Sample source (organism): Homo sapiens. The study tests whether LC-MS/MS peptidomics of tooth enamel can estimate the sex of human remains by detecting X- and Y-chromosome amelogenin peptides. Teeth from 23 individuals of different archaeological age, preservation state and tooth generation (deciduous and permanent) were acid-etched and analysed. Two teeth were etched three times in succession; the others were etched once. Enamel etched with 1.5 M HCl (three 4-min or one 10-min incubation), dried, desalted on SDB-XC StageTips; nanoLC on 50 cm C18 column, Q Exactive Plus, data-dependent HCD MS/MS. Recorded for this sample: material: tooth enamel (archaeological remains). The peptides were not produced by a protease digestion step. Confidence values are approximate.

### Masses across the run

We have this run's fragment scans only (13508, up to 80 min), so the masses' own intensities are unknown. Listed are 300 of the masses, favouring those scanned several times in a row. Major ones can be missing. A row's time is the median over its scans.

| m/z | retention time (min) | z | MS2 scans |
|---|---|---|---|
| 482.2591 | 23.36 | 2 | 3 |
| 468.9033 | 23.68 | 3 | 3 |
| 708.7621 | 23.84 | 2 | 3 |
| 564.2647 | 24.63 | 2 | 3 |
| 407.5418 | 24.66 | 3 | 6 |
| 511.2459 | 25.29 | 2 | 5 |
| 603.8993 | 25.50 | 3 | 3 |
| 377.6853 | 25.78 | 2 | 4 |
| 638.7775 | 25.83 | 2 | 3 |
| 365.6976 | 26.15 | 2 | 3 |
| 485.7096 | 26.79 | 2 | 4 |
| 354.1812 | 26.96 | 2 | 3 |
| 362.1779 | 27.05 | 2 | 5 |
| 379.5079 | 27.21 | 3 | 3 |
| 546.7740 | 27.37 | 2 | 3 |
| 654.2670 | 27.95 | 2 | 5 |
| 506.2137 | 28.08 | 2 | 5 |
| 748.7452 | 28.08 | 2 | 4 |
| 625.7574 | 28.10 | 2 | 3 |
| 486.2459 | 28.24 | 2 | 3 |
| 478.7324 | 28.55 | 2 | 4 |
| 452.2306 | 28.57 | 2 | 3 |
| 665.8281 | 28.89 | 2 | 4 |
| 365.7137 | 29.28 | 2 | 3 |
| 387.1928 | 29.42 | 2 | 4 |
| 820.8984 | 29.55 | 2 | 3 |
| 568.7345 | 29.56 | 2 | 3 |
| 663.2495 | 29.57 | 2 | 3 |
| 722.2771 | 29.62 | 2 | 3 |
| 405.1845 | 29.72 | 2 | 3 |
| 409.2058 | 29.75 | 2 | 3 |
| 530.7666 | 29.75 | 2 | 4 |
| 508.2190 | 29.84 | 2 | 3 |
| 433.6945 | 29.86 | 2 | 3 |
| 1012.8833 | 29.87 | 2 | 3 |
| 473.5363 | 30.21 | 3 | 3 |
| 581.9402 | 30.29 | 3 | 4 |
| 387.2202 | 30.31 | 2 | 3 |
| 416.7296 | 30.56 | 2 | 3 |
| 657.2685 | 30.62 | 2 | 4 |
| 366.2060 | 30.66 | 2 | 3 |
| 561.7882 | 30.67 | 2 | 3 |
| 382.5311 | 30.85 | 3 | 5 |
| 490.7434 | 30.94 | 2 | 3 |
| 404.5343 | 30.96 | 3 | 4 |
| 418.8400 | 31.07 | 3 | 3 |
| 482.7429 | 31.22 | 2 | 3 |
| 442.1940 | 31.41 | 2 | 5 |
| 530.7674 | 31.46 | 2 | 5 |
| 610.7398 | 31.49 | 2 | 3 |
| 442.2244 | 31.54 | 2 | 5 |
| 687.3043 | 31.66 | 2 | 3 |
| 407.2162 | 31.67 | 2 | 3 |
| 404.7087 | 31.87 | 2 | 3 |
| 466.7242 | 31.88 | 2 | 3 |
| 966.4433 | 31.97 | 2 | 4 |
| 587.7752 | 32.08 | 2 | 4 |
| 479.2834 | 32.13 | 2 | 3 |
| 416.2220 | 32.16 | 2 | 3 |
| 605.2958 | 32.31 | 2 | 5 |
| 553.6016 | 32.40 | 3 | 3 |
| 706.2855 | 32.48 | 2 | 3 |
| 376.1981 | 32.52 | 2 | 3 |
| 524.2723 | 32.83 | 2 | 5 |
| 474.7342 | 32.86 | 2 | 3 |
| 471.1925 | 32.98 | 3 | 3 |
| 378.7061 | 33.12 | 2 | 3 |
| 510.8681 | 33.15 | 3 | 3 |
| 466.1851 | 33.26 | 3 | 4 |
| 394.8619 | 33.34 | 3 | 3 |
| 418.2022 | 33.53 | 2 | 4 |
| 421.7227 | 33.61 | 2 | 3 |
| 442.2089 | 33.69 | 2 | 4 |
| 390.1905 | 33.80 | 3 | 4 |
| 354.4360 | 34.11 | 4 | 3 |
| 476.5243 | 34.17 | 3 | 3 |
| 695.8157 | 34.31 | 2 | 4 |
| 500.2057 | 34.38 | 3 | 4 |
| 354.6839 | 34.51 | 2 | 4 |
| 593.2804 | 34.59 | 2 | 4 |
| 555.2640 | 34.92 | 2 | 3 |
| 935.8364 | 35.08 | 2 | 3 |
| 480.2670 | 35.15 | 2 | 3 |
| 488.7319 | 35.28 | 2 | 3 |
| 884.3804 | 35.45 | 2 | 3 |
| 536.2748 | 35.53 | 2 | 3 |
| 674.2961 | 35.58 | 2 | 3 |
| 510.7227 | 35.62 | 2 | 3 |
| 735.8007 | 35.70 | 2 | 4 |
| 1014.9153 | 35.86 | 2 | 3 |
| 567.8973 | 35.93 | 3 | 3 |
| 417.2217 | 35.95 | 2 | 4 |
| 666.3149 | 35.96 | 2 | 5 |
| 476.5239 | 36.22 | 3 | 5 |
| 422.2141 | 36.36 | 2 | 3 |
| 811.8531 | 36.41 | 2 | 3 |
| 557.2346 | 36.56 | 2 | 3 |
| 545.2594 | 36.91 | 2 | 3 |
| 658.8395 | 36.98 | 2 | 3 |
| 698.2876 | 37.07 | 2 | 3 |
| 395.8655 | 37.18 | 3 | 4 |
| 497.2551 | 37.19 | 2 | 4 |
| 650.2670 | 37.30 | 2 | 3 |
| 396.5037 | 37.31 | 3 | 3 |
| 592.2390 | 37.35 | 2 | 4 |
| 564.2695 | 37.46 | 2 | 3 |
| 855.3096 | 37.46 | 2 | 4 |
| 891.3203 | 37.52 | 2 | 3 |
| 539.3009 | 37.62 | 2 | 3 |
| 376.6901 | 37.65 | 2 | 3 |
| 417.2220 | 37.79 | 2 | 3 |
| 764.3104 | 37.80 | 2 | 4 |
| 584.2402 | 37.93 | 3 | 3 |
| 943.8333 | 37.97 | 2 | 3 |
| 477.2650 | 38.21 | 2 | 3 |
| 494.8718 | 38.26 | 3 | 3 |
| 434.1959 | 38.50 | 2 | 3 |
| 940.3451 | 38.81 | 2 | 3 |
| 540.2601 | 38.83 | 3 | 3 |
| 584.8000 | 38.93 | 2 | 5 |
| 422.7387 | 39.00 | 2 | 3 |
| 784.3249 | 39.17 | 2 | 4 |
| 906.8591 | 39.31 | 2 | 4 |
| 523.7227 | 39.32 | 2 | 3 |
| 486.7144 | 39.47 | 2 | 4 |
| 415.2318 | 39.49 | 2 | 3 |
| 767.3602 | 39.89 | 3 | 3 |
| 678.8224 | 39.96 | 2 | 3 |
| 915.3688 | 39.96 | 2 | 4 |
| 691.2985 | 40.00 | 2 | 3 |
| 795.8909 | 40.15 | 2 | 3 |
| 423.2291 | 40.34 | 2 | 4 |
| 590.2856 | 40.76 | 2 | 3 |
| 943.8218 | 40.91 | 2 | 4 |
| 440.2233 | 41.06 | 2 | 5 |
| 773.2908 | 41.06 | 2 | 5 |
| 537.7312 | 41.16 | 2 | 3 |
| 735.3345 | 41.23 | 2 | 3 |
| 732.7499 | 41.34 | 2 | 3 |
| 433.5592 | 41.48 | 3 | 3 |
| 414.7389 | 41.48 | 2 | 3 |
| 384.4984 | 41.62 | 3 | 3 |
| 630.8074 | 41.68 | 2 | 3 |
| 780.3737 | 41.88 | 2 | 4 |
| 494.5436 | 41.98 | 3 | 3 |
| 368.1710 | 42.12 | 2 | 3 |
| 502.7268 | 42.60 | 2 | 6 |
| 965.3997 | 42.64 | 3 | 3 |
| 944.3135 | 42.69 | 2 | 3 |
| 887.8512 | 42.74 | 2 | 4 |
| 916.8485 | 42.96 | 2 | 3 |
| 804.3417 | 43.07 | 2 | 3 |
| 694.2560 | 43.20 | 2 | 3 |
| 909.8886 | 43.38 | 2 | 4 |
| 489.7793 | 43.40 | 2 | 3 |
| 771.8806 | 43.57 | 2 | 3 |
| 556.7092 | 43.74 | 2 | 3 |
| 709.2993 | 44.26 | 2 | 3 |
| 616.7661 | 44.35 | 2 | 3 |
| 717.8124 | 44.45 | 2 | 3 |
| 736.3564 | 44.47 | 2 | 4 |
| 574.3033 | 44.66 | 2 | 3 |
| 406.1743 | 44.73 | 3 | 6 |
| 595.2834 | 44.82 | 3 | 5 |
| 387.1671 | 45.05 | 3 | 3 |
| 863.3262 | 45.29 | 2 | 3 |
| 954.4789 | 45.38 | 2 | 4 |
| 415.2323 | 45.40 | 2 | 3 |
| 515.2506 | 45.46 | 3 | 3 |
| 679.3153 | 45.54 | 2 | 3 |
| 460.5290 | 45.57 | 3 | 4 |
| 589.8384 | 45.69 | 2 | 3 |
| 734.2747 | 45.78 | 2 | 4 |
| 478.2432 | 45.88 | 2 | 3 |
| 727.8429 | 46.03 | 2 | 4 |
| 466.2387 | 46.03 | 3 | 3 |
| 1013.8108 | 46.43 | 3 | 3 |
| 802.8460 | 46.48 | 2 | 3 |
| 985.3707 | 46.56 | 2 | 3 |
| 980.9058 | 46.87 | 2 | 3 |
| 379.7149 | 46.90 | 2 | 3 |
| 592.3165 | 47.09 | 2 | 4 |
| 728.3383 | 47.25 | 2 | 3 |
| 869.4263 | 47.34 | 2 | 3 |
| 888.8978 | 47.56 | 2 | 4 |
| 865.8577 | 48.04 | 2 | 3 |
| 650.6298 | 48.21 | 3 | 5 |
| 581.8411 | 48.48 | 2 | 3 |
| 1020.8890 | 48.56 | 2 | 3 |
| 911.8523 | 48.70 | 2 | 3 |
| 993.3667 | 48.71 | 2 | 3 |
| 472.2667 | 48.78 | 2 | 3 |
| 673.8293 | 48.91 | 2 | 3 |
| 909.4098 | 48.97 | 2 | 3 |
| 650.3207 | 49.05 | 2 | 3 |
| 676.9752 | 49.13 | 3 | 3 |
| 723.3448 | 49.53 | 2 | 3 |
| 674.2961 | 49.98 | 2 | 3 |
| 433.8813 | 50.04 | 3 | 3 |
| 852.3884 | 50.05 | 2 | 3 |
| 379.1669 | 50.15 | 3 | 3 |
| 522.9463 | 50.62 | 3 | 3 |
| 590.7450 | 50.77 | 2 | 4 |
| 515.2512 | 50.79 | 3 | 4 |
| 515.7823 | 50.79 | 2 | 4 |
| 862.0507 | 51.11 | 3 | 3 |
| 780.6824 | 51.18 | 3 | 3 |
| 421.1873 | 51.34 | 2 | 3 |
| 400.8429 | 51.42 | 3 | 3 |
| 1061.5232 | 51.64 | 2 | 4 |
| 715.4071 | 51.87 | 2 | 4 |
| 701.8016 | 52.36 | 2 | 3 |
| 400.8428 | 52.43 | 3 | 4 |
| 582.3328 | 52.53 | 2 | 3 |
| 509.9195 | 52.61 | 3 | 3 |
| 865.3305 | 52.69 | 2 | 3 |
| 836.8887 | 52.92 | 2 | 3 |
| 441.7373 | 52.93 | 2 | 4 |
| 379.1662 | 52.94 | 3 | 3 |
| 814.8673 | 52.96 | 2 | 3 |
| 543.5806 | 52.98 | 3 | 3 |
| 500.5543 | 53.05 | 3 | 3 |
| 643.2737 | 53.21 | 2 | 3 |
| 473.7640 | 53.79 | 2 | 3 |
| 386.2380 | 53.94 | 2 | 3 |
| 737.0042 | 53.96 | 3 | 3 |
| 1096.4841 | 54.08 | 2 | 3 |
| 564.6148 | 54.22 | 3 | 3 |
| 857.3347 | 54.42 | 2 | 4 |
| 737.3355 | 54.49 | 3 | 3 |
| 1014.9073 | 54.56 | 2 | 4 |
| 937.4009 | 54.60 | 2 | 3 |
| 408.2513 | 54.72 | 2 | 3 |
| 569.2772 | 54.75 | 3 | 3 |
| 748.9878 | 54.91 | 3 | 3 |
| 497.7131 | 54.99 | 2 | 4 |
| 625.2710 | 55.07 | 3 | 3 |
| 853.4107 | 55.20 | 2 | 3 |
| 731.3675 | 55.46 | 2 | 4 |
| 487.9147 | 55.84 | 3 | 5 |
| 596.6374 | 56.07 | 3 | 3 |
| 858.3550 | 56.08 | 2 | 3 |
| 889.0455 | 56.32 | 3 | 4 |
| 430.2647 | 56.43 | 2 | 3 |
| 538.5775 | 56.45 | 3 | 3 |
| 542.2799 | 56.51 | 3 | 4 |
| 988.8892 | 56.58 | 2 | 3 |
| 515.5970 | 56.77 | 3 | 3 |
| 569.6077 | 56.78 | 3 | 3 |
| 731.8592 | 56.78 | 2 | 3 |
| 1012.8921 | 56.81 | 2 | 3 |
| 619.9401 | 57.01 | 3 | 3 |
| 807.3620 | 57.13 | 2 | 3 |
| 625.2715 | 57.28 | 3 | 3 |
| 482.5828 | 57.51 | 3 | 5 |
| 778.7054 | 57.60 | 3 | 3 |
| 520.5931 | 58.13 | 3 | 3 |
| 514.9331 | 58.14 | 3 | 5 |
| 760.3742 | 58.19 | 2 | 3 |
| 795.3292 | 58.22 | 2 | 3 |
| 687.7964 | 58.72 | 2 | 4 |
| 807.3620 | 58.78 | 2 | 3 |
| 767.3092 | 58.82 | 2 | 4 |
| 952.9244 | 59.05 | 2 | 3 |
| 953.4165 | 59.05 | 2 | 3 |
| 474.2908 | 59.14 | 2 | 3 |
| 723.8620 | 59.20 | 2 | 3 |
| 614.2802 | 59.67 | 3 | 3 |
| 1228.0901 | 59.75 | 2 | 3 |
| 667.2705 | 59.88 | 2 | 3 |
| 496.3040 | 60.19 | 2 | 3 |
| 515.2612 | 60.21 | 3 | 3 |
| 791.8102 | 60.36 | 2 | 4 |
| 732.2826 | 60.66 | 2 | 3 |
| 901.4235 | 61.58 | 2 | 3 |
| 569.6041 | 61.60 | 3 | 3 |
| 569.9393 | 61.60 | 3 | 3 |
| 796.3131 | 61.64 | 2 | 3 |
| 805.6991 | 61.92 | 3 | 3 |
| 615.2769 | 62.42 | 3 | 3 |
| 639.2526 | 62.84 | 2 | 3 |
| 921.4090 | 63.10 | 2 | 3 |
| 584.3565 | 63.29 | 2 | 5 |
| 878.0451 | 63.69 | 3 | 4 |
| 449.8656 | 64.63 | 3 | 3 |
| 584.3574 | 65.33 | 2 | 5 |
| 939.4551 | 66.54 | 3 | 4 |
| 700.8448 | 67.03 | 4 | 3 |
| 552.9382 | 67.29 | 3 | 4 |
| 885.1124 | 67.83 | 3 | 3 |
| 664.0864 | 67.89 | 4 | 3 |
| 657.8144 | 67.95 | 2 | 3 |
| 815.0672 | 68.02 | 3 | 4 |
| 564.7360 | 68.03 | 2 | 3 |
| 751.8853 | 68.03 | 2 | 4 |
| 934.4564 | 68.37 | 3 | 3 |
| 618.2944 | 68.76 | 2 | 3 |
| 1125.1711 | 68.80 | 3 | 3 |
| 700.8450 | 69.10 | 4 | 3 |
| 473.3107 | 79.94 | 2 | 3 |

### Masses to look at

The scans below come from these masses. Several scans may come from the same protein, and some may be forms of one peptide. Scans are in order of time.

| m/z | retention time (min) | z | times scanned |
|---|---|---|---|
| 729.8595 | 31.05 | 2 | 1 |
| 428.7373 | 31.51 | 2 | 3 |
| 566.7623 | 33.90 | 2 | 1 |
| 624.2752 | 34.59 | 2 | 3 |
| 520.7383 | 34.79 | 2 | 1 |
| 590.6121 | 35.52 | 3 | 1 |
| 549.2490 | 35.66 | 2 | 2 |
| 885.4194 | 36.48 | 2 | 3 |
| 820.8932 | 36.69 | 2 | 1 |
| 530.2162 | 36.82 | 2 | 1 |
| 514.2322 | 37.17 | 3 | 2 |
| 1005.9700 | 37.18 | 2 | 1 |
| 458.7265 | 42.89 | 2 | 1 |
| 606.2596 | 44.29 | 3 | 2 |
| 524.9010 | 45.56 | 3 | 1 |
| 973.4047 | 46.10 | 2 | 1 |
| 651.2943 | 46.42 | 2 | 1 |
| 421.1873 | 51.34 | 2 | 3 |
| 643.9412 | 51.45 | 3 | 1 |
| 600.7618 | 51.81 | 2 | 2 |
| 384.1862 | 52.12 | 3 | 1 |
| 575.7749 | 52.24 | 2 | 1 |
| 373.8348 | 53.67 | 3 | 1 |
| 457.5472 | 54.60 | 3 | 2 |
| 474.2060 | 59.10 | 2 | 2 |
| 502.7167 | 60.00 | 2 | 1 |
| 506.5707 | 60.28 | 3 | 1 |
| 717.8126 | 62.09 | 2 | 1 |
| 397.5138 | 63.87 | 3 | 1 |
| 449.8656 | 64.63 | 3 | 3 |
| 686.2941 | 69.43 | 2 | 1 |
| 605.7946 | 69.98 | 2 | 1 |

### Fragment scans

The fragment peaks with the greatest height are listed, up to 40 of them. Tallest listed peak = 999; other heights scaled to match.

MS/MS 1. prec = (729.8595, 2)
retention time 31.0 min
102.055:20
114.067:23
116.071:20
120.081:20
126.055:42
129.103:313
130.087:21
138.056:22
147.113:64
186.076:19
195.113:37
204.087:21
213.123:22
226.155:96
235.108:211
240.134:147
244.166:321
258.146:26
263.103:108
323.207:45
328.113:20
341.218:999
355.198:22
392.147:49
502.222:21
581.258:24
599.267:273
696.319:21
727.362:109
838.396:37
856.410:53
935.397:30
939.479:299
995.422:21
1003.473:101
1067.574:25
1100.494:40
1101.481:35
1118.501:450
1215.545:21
ID: DFEKPKEEDPPK (prob. 99%)
Protein: Enamelin (ENAM, Q9NRM1)
Peak labels: 102.055 Imm-E, 120.081 Imm-F, 129.103 y1-H2O, 130.087 y1-NH3, 147.113 y1, 195.113 PP internal, 226.155 y2-H2O, 235.108 a2, 240.134 EK-H2O internal, 244.166 y2, 258.146 EK internal, 263.103 b2, 323.207 y3-H2O, 341.218 y3, 355.198 EKP internal, 392.147 b3, 599.267 PKEED internal, 696.319 y6-H2O, 939.479 y8, 1003.473 b8, 1067.574 y9, 1100.494 b9-H2O, 1101.481 b9-NH3, 1118.501 b9, 1215.545 b10

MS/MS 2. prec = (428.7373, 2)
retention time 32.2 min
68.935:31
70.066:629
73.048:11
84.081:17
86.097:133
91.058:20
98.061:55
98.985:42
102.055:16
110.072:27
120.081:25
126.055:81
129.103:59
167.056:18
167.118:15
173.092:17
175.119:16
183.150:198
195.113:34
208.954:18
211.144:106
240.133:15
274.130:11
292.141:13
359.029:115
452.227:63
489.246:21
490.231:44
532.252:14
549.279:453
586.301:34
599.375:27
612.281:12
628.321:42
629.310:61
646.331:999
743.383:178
ID: LPPPGYGR (prob. 99%)
Protein: Enamelin (ENAM, Q9NRM1)
Peak labels: 70.066 Imm-P, 86.097 Imm-L/I, 167.118 PP-CO internal, 175.119 y1, 183.150 a2, 195.113 PP internal, 211.144 b2, 452.227 y4, 532.252 y5-NH3, 549.279 y5, 629.310 y6-NH3, 646.331 y6, 743.383 y7

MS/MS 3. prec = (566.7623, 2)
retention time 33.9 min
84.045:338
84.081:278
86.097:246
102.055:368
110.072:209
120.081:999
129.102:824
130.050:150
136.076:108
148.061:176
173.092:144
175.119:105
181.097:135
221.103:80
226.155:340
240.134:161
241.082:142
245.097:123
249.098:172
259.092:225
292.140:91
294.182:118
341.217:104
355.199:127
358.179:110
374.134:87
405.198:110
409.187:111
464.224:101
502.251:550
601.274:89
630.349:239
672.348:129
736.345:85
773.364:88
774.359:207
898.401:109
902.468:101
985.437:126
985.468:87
ID: (-17.03)-QDFEKPKEE (prob. 99%)
Protein: Enamelin (ENAM, Q9NRM1)
Peak labels: 84.045 a1, 84.081 Imm-K-NH3, 102.055 Imm-E, 120.081 Imm-F, 130.050 y1-H2O, 148.061 y1, 259.092 y2-H2O, 355.199 EKP internal, 374.134 b3, 405.198 y3, 502.251 y4, 630.349 y5, 985.468 b8

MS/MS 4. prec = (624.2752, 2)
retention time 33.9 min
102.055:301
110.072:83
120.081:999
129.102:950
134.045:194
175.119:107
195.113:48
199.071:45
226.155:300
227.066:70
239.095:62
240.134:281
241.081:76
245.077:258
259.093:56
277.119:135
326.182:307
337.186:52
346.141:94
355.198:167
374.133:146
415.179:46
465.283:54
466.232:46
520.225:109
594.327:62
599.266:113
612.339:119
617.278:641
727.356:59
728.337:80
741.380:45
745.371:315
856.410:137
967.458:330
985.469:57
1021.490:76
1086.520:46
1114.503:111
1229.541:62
Relative to scan 3, the neutral mass is about 115.03 Da heavier. Recurring here: that scan's b3 and b8. Moved by the same mass: that scan's y3 to 520.225 (y4 here), y4 to 617.278 (y5 here), y5 to 745.371 (y6 here).
ID: (-17.03)-QDFEKPKEED (prob. 99%)
Protein: Enamelin (ENAM, Q9NRM1)
Peak labels: 102.055 Imm-E, 120.081 Imm-F, 134.045 y1, 199.071 a2, 226.155 KP internal, 227.066 b2, 241.081 EE-H2O internal, 245.077 y2-H2O, 259.093 EE internal, 277.119 FE internal, 337.186 EKP-H2O internal, 346.141 a3, 355.198 EKP internal, 374.133 b3, 520.225 y4, 599.266 y5-H2O, 617.278 y5, 727.356 y6-H2O, 728.337 b6, 745.371 y6, 856.410 b7, 967.458 b8-H2O, 985.469 b8, 1021.490 y8, 1114.503 b9

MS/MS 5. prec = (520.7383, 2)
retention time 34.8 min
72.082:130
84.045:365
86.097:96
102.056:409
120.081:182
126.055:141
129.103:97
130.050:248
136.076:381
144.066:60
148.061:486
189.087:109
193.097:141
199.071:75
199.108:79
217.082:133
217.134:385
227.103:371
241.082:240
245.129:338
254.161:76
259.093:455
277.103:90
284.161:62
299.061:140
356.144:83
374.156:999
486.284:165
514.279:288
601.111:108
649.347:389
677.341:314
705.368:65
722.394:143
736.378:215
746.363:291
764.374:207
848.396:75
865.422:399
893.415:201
ID: RPPYYSEE (prob. 90%)
Protein: Enamelin (ENAM, Q9NRM1)
Peak labels: 84.045 Imm-E-H2O, 102.056 Imm-E, 130.050 y1-H2O, 136.076 Imm-Y, 148.061 y1, 254.161 b2, 259.093 y2-H2O, 277.103 y2, 486.284 a4, 514.279 b4, 649.347 a5, 677.341 b5, 736.378 a6, 746.363 b6-H2O, 764.374 b6, 865.422 a7, 893.415 b7

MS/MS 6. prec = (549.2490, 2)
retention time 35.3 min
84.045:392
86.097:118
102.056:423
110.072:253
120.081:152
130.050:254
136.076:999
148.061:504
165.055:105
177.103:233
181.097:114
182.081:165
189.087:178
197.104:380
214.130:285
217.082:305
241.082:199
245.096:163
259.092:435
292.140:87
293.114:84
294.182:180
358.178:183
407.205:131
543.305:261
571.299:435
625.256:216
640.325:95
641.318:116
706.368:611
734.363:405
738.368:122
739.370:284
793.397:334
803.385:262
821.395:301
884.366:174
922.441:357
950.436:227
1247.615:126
Against scan 5, this peptide measures about 57.02 Da heavier. Recurring here: scan 5's y1. Moved by the same mass: scan 5's b4 to 571.299 (b5 here), b5 to 734.363 (b6 here), b6 to 821.395 (b7 here), b7 to 950.436 (b8 here).
ID: GRPPYYSEE (prob. 90%)
Protein: Enamelin (ENAM, Q9NRM1)
Peak labels: 84.045 Imm-E-H2O, 102.056 Imm-E, 130.050 y1-H2O, 136.076 Imm-Y, 148.061 y1, 189.087 SE-CO internal, 197.104 b2-NH3, 214.130 b2, 217.082 SE internal, 259.092 y2-H2O, 358.178 PPY internal, 543.305 a5, 571.299 b5, 706.368 a6, 734.363 b6, 793.397 a7, 803.385 b7-H2O, 821.395 b7, 884.366 y7, 922.441 a8, 950.436 b8

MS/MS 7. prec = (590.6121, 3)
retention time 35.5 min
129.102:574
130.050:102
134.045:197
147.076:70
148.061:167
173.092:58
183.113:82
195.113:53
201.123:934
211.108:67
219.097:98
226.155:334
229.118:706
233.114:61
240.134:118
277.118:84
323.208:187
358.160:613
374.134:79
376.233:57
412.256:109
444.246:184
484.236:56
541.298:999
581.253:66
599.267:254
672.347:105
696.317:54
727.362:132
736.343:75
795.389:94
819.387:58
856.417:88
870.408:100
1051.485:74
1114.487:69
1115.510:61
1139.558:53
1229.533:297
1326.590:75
Relative to scan 4, this peptide measures about 522.28 Da heavier. Recurring here: scan 4's b3 and b7. Moved by the same mass: scan 4's y5 to 1139.558 (y10 here).
ID: (-17.03)-QDFEKPKEEDPPKAE (prob. 99%)
Protein: Enamelin (ENAM, Q9NRM1)
Peak labels: 130.050 y1-H2O, 148.061 y1, 219.097 y2, 323.208 PPK internal, 374.134 b3, 444.246 y4, 541.298 y5, 599.267 PKEED internal, 696.317 PKEEDP internal, 856.417 b7, 1139.558 y10, 1229.533 b10, 1326.590 b11

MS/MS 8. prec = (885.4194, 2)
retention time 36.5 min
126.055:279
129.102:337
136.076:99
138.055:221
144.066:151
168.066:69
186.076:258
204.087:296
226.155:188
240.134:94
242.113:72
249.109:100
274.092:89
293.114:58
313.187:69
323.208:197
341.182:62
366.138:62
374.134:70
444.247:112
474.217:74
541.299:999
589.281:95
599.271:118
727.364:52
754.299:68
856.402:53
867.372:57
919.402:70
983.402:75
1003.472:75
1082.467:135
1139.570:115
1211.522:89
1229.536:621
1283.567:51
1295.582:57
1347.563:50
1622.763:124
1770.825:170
The same neutral mass as scan 7, in a different charge state. Recurring here: scan 7's b3, b10, y4, y5 and y10.
ID: (-17.03)-QDFEKPKEEDPPKAE (prob. 90%)
Protein: Enamelin (ENAM, Q9NRM1)
Peak labels: 323.208 PPK internal, 374.134 b3, 444.247 y4, 541.299 y5, 599.271 PKEED internal, 1139.570 y10, 1211.522 b10-H2O, 1229.536 b10, 1622.763 b14

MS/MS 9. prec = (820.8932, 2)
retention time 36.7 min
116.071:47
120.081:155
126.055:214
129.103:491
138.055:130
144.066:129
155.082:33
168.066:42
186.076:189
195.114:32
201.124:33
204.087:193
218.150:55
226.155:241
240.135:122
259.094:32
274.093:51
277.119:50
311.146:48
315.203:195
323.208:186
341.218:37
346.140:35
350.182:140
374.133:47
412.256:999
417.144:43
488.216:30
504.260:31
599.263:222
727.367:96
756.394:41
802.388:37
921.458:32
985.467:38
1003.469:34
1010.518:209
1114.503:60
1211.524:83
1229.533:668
Relative to scan 7, this peptide measures about 129.04 Da lighter. Recurring here: scan 7's b3 and b10. Shifted by that mass: scan 7's y4 to 315.203 (y3 here), y5 to 412.256 (y4 here), y10 to 1010.518 (y9 here).
ID: (-17.03)-QDFEKPKEEDPPKA (prob. 99%)
Protein: Enamelin (ENAM, Q9NRM1)
Peak labels: 120.081 Imm-F, 195.114 PP internal, 201.124 y2-NH3, 218.150 y2, 226.155 KP internal, 259.094 EE internal, 277.119 FE internal, 315.203 y3, 323.208 PPK internal, 346.140 a3, 374.133 b3, 412.256 y4, 985.467 b8, 1010.518 y9, 1114.503 b9, 1211.524 b10-H2O, 1229.533 b10

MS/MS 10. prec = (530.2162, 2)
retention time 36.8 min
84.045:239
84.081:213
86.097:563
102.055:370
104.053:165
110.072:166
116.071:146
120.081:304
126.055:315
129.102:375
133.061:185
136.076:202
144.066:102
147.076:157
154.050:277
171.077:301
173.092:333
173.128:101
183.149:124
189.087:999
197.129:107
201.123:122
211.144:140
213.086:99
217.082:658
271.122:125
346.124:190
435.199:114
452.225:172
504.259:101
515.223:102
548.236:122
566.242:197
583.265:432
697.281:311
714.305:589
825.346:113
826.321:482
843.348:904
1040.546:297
ID: SEEMMRYN (prob. 99%)
Protein: Enamelin (ENAM, Q9NRM1)
Peak labels: 84.045 Imm-E-H2O, 102.055 Imm-E, 104.053 Imm-M, 133.061 y1, 136.076 Imm-Y, 189.087 a2, 217.082 b2, 346.124 b3, 435.199 y3-NH3, 452.225 y3, 548.236 EMMR internal, 566.242 y4-NH3, 583.265 y4, 697.281 y5-NH3, 714.305 y5, 825.346 y6-H2O, 826.321 y6-NH3, 843.348 y6

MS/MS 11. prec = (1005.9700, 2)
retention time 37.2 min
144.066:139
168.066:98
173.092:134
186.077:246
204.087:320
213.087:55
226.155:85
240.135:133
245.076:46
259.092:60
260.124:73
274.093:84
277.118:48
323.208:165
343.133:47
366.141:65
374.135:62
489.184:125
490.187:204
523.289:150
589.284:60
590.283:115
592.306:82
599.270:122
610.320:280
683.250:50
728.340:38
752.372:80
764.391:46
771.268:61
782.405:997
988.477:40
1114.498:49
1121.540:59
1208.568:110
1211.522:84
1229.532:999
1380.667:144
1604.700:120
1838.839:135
Against scan 8, the neutral mass is about 241.10 Da heavier. Recurring here: scan 8's b3 and b10. Moved by the same mass: scan 8's y5 to 782.405 (y8 here), y10 to 1380.667 (y13 here).
ID: (-17.03)-QDFEKPKEEDPPKAESPG (prob. 90%)
Protein: Enamelin (ENAM, Q9NRM1)
Peak labels: 173.092 y2, 213.087 DP internal, 226.155 KP internal, 245.076 ED internal, 259.092 EE internal, 260.124 y3, 277.118 FE internal, 323.208 PPK internal, 374.135 b3, 523.289 PPKAE internal, 599.270 PKEED internal, 610.320 PPKAES internal, 764.391 y8-H2O, 782.405 y8, 1114.498 b9, 1211.522 b10-H2O, 1229.532 b10, 1380.667 y13, 1838.839 b16

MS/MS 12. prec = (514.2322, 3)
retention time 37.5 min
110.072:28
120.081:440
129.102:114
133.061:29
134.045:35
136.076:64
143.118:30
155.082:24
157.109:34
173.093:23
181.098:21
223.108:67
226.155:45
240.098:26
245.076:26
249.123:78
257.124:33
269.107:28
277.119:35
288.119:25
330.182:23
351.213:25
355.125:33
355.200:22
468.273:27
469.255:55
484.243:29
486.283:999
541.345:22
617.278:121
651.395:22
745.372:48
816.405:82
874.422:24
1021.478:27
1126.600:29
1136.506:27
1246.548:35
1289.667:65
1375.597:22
Against scan 4, the neutral mass is about 293.14 Da heavier. The peaks in common include scan 4's y1, y5 and y6. Moved by the same mass: that scan's b6 to 1021.478 (b8 here).
ID: FEQDFEKPKEED (prob. 99%)
Protein: Enamelin (ENAM, Q9NRM1)
Peak labels: 120.081 Imm-F, 134.045 y1, 245.076 y2-H2O, 249.123 a2, 277.119 b2, 355.200 EKP internal, 484.243 PKEE internal, 617.278 y5, 745.372 y6, 874.422 y7, 1021.478 b8, 1136.506 y9, 1246.548 y10-H2O, 1375.597 y11-H2O

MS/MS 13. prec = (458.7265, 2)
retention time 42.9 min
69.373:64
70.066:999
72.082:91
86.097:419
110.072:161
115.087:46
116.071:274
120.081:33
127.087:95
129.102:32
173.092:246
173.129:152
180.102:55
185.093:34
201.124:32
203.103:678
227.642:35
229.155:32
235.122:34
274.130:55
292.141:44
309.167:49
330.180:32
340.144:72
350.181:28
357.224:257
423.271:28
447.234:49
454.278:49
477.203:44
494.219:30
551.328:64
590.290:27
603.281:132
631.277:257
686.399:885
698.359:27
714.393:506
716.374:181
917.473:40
ID: GPHMAHLGP (prob. 98%)
Protein: Enamelin (ENAM, Q9NRM1)
Peak labels: 70.066 Imm-P, 86.097 Imm-L/I, 110.072 Imm-H, 116.071 y1, 127.087 a2, 173.092 y2, 274.130 b3-H2O, 292.141 b3, 340.144 HMA internal, 477.203 HMAH internal, 494.219 b5, 603.281 a6, 631.277 b6

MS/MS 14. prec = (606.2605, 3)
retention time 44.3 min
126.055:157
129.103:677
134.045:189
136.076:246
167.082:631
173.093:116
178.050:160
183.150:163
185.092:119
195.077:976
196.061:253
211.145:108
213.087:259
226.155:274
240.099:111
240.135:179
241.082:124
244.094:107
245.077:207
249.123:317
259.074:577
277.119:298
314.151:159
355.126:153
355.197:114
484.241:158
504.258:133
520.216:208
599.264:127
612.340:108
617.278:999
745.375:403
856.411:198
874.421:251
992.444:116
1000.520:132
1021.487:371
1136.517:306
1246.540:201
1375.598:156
Compared with scan 12, the neutral mass is about 276.08 Da heavier. Shared peaks include scan 12's y1, y5, y6, y7 and y9.
ID: EM(+15.99)FEQDFEKPKEED (prob. 99%)
Protein: Enamelin (ENAM, Q9NRM1)
Peak labels: 134.045 y1, 213.087 b2-CH4SO, 245.077 y2-H2O, 259.074 b2-H2O, 355.197 EKP internal, 484.241 PKEE internal, 599.264 y5-H2O, 617.278 y5, 745.375 y6, 856.411 y7-H2O, 874.421 y7, 1021.487 y8, 1136.517 y9, 1375.598 y11-H2O

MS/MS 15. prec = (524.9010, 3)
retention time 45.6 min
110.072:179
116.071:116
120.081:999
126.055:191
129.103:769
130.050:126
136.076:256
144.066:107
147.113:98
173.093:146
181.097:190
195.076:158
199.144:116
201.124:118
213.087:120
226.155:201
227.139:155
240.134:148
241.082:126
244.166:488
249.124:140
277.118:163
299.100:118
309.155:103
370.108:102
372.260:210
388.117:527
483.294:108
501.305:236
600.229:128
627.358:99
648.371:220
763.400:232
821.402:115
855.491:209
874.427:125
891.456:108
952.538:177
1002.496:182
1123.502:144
ID: EEM(+15.99)FEQDFEKPK (prob. 99%)
Protein: Enamelin (ENAM, Q9NRM1)
Peak labels: 120.081 Imm-F, 129.103 y1-H2O, 147.113 y1, 226.155 y2-H2O, 227.139 y2-NH3, 241.082 b2-H2O, 244.166 y2, 249.124 FE-CO internal, 277.118 FE internal, 372.260 y3, 388.117 b3-H2O, 483.294 y4-H2O, 501.305 y4, 648.371 y5, 763.400 y6, 874.427 y7-NH3, 891.456 y7, 1002.496 y8-H2O

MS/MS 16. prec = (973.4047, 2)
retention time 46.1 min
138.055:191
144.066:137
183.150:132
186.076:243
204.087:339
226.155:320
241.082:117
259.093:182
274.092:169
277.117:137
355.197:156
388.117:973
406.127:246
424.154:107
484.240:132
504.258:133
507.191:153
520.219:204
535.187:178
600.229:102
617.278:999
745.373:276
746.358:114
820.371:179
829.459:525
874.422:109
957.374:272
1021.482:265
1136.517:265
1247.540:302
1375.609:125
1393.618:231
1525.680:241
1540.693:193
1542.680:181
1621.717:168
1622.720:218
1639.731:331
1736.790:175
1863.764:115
Compared with scan 14, the neutral mass is about 129.04 Da heavier. The peaks in common include that scan's y5, y6, y7, y8 and y9.
ID: EEM(+15.99)FEQDFEKPKEED (prob. 99%)
Protein: Enamelin (ENAM, Q9NRM1)
Peak labels: 226.155 KP internal, 241.082 b2-H2O, 259.093 b2, 277.117 FE internal, 355.197 EKP internal, 388.117 b3-H2O, 406.127 b3, 424.154 EM(+15.99)F internal, 484.240 PKEE internal, 520.219 y4, 535.187 b4-H2O, 617.278 y5, 745.373 y6, 874.422 y7, 1021.482 y8, 1136.517 y9, 1247.540 y10-NH3, 1375.609 y11-H2O, 1393.618 y11, 1540.693 y12

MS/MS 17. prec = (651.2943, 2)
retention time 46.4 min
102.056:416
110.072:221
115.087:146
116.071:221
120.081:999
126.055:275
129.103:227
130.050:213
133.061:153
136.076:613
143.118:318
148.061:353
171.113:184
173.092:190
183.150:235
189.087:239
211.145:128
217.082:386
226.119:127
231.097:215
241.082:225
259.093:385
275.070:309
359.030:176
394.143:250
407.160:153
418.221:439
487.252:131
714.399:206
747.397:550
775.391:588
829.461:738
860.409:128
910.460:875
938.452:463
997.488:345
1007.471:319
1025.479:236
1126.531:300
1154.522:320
Against scan 6, the neutral mass is about 204.09 Da heavier. Recurring here: that scan's y1. Shifted by that mass: that scan's b2 to 418.221 (b4 here), b5 to 775.391 (b7 here), b6 to 938.452 (b8 here), b7 to 1025.479 (b9 here), b8 to 1154.522 (b10 here).
ID: FGGRPPYYSEE (prob. 99%)
Protein: Enamelin (ENAM, Q9NRM1)
Peak labels: 102.056 Imm-E, 120.081 Imm-F, 130.050 y1-H2O, 136.076 Imm-Y, 148.061 y1, 259.093 y2-H2O, 418.221 b4, 747.397 a7, 775.391 b7, 910.460 a8, 938.452 b8, 997.488 a9, 1007.471 b9-H2O, 1025.479 b9, 1126.531 a10, 1154.522 b10

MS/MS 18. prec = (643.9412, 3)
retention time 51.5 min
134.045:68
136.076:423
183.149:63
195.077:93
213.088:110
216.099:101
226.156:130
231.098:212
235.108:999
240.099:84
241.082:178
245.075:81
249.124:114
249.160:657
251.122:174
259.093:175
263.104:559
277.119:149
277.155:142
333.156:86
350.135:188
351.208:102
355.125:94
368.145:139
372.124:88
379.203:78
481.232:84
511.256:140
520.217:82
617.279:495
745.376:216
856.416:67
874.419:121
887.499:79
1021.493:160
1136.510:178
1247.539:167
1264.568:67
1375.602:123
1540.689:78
Against scan 16, the neutral mass is about 15.99 Da lighter. Shared peaks include scan 16's b2, y5, y6, y7, y8, y9 and y12.
ID: EEMFEQDFEKPKEED (prob. 99%)
Protein: Enamelin (ENAM, Q9NRM1)
Peak labels: 134.045 y1, 231.098 a2, 241.082 b2-H2O, 245.075 y2-H2O, 259.093 b2, 372.124 b3-H2O, 617.279 y5, 745.376 y6, 856.416 y7-H2O, 874.419 y7, 1021.493 y8, 1136.510 y9, 1247.539 y10-NH3, 1264.568 y10, 1375.602 y11-H2O, 1540.689 y12

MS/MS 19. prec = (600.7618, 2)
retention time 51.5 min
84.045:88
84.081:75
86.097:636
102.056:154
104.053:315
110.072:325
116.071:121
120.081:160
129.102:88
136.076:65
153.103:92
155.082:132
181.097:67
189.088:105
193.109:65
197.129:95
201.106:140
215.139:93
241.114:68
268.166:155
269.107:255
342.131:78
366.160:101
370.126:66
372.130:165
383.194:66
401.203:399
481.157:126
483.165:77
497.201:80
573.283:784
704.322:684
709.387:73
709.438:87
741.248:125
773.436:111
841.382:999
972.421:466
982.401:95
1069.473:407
ID: MPMHMPRM(+15.99)PG (prob. 98%)
Protein: Enamelin (ENAM, Q9NRM1)
Peak labels: 104.053 Imm-M, 110.072 Imm-H, 155.082 y2-H2O, 201.106 a2, 241.114 MH-CO internal, 269.107 MH internal, 342.131 b3-H2O, 366.160 PMH internal, 497.201 b4, 573.283 y5, 704.322 y6, 841.382 y7, 972.421 y8, 1069.473 y9

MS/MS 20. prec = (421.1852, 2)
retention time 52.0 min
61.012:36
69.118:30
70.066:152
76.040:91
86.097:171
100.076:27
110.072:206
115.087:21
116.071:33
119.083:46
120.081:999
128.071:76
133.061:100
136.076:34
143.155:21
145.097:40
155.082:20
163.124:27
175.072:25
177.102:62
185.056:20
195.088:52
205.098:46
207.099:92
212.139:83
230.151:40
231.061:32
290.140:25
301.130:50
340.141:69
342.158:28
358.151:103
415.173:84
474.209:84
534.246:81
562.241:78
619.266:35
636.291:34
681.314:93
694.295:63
ID: FGYHGFGG (prob. 99%)
Protein: Enamelin (ENAM, Q9NRM1)
Peak labels: 76.040 y1, 110.072 Imm-H, 120.081 Imm-F, 133.061 y2, 136.076 Imm-Y, 177.102 a2, 195.088 HG internal, 205.098 b2, 301.130 YH internal, 342.158 HGF internal, 358.151 GYH internal, 415.173 GYHG internal, 474.209 y5, 534.246 a5, 562.241 b5, 694.295 y7

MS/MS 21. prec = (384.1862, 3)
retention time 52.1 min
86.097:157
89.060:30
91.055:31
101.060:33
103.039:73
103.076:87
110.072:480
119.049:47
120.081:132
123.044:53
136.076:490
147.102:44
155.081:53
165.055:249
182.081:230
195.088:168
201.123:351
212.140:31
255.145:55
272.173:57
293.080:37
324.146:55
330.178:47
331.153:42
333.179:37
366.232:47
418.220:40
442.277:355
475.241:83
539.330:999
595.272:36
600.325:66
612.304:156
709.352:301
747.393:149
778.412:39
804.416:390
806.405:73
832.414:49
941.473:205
ID: HGFGGRPPYY (prob. 99%)
Protein: Enamelin (ENAM, Q9NRM1)
Peak labels: 110.072 Imm-H, 120.081 Imm-F, 136.076 Imm-Y, 182.081 y1, 195.088 b2, 324.146 b3-H2O, 418.220 FGGR internal, 595.272 b6-NH3, 612.304 b6, 709.352 b7, 778.412 a8, 806.405 b8

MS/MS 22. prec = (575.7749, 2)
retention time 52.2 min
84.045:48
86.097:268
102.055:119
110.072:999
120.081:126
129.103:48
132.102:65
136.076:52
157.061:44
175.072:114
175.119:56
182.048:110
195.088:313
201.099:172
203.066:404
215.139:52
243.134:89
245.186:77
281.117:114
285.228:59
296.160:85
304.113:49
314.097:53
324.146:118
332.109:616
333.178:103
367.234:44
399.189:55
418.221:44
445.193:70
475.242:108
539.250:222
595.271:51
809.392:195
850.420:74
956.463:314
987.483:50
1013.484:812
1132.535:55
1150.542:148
ID: HGFGGRPPYY (prob. 90%)
Protein: Enamelin (ENAM, Q9NRM1)
Peak labels: 110.072 Imm-H, 120.081 Imm-F, 136.076 Imm-Y, 195.088 b2, 324.146 b3-H2O, 418.221 FGGR internal, 539.250 y4, 595.271 b6-NH3, 809.392 y7, 956.463 y8, 1013.484 y9, 1150.542 precursor

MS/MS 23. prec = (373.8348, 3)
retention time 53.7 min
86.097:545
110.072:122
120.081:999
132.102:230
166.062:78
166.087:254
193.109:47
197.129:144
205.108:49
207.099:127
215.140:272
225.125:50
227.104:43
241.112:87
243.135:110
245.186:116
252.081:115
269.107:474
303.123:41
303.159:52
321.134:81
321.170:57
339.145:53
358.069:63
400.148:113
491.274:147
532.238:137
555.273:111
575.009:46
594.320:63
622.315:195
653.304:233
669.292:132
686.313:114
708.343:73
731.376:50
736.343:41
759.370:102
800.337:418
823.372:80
ID: MHMPRM(+15.99)PGF (prob. 90%); else MHM(+15.99)PRMPGF (prob. 5%)
Protein: Enamelin (ENAM, Q9NRM1)
Peak labels (top candidate): 110.072 Imm-H, 120.081 Imm-F, 166.087 y1, 241.112 a2, 269.107 b2, 400.148 b3, 532.238 MPRM(+15.99) internal, 555.273 PRM(+15.99)PG internal, 653.304 b5, 736.343 b6-CH4SO, 800.337 b6

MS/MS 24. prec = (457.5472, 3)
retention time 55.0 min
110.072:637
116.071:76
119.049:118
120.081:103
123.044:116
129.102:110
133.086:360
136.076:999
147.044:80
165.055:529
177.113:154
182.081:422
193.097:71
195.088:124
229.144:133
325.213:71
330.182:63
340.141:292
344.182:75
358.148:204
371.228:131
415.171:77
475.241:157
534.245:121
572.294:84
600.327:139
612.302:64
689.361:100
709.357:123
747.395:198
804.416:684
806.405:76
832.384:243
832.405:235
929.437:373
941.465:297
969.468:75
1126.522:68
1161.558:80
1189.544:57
Compared with scan 21, this peptide measures about 220.08 Da heavier. Shared peaks include scan 21's y1. Shifted by that mass: scan 21's b2 to 415.171 (b4 here), b6 to 832.384 (b8 here), b7 to 929.437 (b9 here).
ID: GYHGFGGRPPYY (prob. 90%)
Protein: Enamelin (ENAM, Q9NRM1)
Peak labels: 110.072 Imm-H, 120.081 Imm-F, 136.076 Imm-Y, 182.081 y1, 193.097 a2, 195.088 HG internal, 340.141 b3-H2O, 358.148 b3, 415.171 b4, 832.384 b8, 929.437 b9, 1161.558 a11, 1189.544 b11

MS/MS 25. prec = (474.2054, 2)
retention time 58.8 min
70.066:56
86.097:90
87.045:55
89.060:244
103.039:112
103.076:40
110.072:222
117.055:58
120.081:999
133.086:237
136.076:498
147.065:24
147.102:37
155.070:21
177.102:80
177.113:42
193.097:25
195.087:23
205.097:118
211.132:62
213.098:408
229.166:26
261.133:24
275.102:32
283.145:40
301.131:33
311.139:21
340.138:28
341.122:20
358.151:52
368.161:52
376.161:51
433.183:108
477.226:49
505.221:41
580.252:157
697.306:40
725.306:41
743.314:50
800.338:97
ID: FGYFGYHG (prob. 99%)
Protein: Enamelin (ENAM, Q9NRM1)
Peak labels: 110.072 Imm-H, 120.081 Imm-F, 136.076 Imm-Y, 177.102 a2, 195.087 y2-H2O, 205.097 b2, 213.098 y2, 283.145 YF-CO internal, 301.131 YH internal, 311.139 YF internal, 358.151 y3-H2O, 368.161 b3, 376.161 y3, 433.183 y4, 505.221 FGYH internal, 580.252 y5, 743.314 y6, 800.338 y7

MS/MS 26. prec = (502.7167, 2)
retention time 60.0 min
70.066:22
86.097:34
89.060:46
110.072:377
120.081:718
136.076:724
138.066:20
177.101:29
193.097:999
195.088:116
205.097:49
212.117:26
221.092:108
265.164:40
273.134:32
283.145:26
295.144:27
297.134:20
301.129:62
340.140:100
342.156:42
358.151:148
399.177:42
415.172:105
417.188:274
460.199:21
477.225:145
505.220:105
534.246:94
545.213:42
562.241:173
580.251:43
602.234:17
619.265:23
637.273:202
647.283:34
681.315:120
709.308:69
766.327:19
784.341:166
ID: GYFGYHGFG (prob. 99%)
Protein: Enamelin (ENAM, Q9NRM1)
Peak labels: 110.072 Imm-H, 120.081 Imm-F, 136.076 Imm-Y, 193.097 a2, 195.088 HG internal, 205.097 y2-H2O, 221.092 b2, 273.134 YH-CO internal, 301.129 YH internal, 342.156 HGF internal, 358.151 GYH internal, 399.177 y4-H2O, 415.172 GYHG internal, 417.188 y4, 505.220 FGYH internal, 580.251 y5, 637.273 y6, 784.341 y7

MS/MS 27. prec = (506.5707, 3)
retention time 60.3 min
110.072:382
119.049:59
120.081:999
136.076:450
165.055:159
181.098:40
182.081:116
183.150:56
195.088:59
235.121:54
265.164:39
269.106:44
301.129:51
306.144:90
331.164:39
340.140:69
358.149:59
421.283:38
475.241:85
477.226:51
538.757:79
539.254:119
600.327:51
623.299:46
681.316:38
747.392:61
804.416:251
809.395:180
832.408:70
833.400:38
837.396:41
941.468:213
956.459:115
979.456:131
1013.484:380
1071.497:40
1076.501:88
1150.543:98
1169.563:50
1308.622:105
Relative to scan 24, this peptide measures about 147.07 Da heavier. The peaks in common include scan 24's y1. Moved by the same mass: scan 24's b8 to 979.456 (b9 here), b9 to 1076.501 (b10 here).
ID: FGYHGFGGRPPYY (prob. 99%)
Protein: Enamelin (ENAM, Q9NRM1)
Peak labels: 110.072 Imm-H, 120.081 Imm-F, 136.076 Imm-Y, 182.081 y1, 195.088 HG internal, 301.129 YH internal, 358.149 GYH internal, 538.757 b10^2, 539.254 y4, 809.395 y7, 956.459 y8, 979.456 b9, 1013.484 y9, 1076.501 b10, 1150.543 y10

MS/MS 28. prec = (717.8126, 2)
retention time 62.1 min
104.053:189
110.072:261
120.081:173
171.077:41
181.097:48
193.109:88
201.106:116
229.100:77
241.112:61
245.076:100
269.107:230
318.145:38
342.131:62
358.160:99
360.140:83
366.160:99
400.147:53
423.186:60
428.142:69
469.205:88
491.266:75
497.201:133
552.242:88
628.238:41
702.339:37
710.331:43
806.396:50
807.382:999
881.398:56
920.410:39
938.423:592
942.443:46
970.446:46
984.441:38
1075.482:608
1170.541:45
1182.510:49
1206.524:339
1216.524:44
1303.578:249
Relative to scan 19, the neutral mass is about 234.10 Da heavier. Recurring here: that scan's b4. Moved by the same mass: scan 19's y5 to 807.382 (y7 here), y6 to 938.423 (y8 here), y7 to 1075.482 (y9 here), y8 to 1206.524 (y10 here), y9 to 1303.578 (y11 here).
ID: MPMHMPRM(+15.99)PGFS (prob. 95%); else MPMHMPRMP(+15.99)GFS (prob. 5%)
Protein: Enamelin (ENAM, Q9NRM1)
Peak labels (top candidate): 104.053 Imm-M, 110.072 Imm-H, 120.081 Imm-F, 201.106 a2, 229.100 b2, 241.112 MH-CO internal, 269.107 MH internal, 342.131 b3-H2O, 360.140 b3, 366.160 PMH internal, 400.147 MHM internal, 469.205 a4, 497.201 b4, 628.238 b5, 702.339 PRM(+15.99)PGF internal, 710.331 y6, 807.382 y7, 881.398 b7, 920.410 y8-H2O, 938.423 y8, 1075.482 y9, 1182.510 b10, 1206.524 y10, 1303.578 y11

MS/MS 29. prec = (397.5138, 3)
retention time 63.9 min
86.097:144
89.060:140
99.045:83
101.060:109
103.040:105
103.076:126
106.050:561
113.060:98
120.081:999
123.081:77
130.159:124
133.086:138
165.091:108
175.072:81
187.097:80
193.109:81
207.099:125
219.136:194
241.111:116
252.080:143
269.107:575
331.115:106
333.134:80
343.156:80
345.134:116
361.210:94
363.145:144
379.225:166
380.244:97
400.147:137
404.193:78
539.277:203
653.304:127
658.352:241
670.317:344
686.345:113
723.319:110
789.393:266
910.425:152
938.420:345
Against scan 23, the neutral mass is about 71.04 Da heavier. Shared peaks include scan 23's b2, b3 and b5.
ID: MHMPRMPGFS (prob. 99%)
Protein: Enamelin (ENAM, Q9NRM1)
Peak labels: 106.050 y1, 120.081 Imm-F, 241.111 a2, 269.107 b2, 400.147 b3, 539.277 PRMPG internal, 653.304 b5, 686.345 PRMPGF internal, 910.425 a8, 938.420 b8

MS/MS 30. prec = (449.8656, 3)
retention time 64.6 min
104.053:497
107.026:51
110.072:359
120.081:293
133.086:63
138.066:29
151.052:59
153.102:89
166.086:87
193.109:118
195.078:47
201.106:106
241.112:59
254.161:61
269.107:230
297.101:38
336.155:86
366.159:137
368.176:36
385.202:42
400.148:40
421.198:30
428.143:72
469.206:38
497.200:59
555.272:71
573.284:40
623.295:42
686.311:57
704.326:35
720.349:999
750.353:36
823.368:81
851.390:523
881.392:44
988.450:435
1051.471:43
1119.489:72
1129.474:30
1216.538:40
Against scan 28, the neutral mass is about 87.04 Da lighter. Recurring here: scan 28's b4 and b7. Moved by the same mass: scan 28's y6 to 623.295 (y5 here), y7 to 720.349 (y6 here), y8 to 851.390 (y7 here), y9 to 988.450 (y8 here), y10 to 1119.489 (y9 here).
ID: MPMHMPRM(+15.99)PGF (prob. 85%); else MPMHMPRMP(+15.99)GF (prob. 15%)
Protein: Enamelin (ENAM, Q9NRM1)
Peak labels (top candidate): 104.053 Imm-M, 110.072 Imm-H, 120.081 Imm-F, 166.086 y1, 201.106 a2, 241.112 MH-CO internal, 254.161 PR internal, 269.107 MH internal, 366.159 PMH internal, 385.202 MPR internal, 400.148 MHM internal, 469.206 a4, 497.200 b4, 555.272 PRM(+15.99)PG internal, 623.295 y5, 720.349 y6, 750.353 PMHMPR internal, 851.390 y7, 881.392 b7, 988.450 y8, 1119.489 y9, 1216.538 y10

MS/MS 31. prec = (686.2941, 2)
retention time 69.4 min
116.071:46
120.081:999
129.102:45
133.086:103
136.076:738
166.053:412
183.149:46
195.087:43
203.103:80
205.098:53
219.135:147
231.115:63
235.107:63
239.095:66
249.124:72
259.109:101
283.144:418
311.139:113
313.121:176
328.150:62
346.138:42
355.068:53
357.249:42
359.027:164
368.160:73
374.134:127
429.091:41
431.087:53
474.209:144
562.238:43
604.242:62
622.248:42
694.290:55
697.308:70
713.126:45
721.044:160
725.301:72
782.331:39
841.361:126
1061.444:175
ID: YFGYFGYHGFGG (prob. 90%)
Protein: Enamelin (ENAM, Q9NRM1)
Peak labels: 120.081 Imm-F, 136.076 Imm-Y, 195.087 HG internal, 205.098 FG internal, 283.144 a2, 311.139 b2, 368.160 b3, 474.209 y5, 694.290 y7, 841.361 y8, 1061.444 y10

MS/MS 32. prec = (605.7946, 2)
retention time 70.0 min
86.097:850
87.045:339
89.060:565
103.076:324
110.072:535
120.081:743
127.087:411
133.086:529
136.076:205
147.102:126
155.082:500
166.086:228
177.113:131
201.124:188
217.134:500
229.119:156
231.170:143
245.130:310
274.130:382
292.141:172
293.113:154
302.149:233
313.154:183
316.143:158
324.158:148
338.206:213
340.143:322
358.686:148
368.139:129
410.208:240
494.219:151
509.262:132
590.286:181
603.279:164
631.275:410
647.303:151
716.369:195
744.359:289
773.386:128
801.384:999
Against scan 13, this peptide measures about 294.14 Da heavier. The peaks in common include that scan's b3, b5 and b6. Shifted by that mass: scan 13's y1 to 410.208 (y3 here).
ID: GPHMAHLGPFF (prob. 99%)
Protein: Enamelin (ENAM, Q9NRM1)
Peak labels: 86.097 Imm-L/I, 110.072 Imm-H, 120.081 Imm-F, 127.087 a2, 155.082 b2, 166.086 y1, 217.134 PF-CO internal, 245.130 PF internal, 274.130 b3-H2O, 292.141 b3, 302.149 GPF internal, 313.154 y2, 316.143 b6^2, 340.143 HMA internal, 410.208 y3, 494.219 b5, 603.279 a6, 631.275 b6, 716.369 a7, 744.359 b7, 773.386 a8, 801.384 b8

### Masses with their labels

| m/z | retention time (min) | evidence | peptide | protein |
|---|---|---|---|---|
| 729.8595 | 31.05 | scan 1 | DFEKPKEEDPPK | ENAM |
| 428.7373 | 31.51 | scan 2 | LPPPGYGR | ENAM |
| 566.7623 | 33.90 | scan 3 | (-17.03)-QDFEKPKEE | ENAM |
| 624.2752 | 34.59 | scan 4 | (-17.03)-QDFEKPKEED | ENAM |
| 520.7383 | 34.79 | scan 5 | RPPYYSEE | ENAM |
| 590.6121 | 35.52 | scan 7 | (-17.03)-QDFEKPKEEDPPKAE | ENAM |
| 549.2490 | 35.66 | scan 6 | GRPPYYSEE | ENAM |
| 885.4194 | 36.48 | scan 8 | (-17.03)-QDFEKPKEEDPPKAE | ENAM |
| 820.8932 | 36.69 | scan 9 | (-17.03)-QDFEKPKEEDPPKA | ENAM |
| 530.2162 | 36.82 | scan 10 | SEEMMRYN | ENAM |
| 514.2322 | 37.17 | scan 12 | FEQDFEKPKEED | ENAM |
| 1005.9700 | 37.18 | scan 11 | (-17.03)-QDFEKPKEEDPPKAESPG | ENAM |
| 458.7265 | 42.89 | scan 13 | GPHMAHLGP | ENAM |
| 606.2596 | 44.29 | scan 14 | EM(+15.99)FEQDFEKPKEED | ENAM |
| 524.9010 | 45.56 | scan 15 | EEM(+15.99)FEQDFEKPK | ENAM |
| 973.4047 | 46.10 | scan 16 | EEM(+15.99)FEQDFEKPKEED | ENAM |
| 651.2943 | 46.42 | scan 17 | FGGRPPYYSEE | ENAM |
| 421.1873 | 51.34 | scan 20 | FGYHGFGG | ENAM |
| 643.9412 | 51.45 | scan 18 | EEMFEQDFEKPKEED | ENAM |
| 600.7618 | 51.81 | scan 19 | MPMHMPRM(+15.99)PG | ENAM |
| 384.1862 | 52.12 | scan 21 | HGFGGRPPYY | ENAM |
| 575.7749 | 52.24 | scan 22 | HGFGGRPPYY | ENAM |
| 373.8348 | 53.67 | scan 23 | MHMPRM(+15.99)PGF (site uncertain) | ENAM |
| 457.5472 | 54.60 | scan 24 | GYHGFGGRPPYY | ENAM |
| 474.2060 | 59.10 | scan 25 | FGYFGYHG | ENAM |
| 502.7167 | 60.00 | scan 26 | GYFGYHGFG | ENAM |
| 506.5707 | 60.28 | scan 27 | FGYHGFGGRPPYY | ENAM |
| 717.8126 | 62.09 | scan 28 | MPMHMPRM(+15.99)PGFS (site uncertain) | ENAM |
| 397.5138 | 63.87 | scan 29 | MHMPRMPGFS | ENAM |
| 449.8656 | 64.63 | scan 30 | MPMHMPRM(+15.99)PGF (site uncertain) | ENAM |
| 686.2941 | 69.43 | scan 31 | YFGYFGYHGFGG | ENAM |
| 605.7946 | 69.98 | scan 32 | GPHMAHLGPFF | ENAM |

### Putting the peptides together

- Scans 1, 2, 3, 4, 5, 6, 7, 8, 9, 10, 11, 12, 13, 14, 15, 16, 17, 18, 19, 20, 21, 22, 23, 24, 25, 26, 27, 28, 29, 30, 31 and 32: 29 peptides of Enamelin (ENAM, Q9NRM1). These scans cover residues 40-51, 54-61, 68-78, 180-187 and 199-239 of its 1142 residues.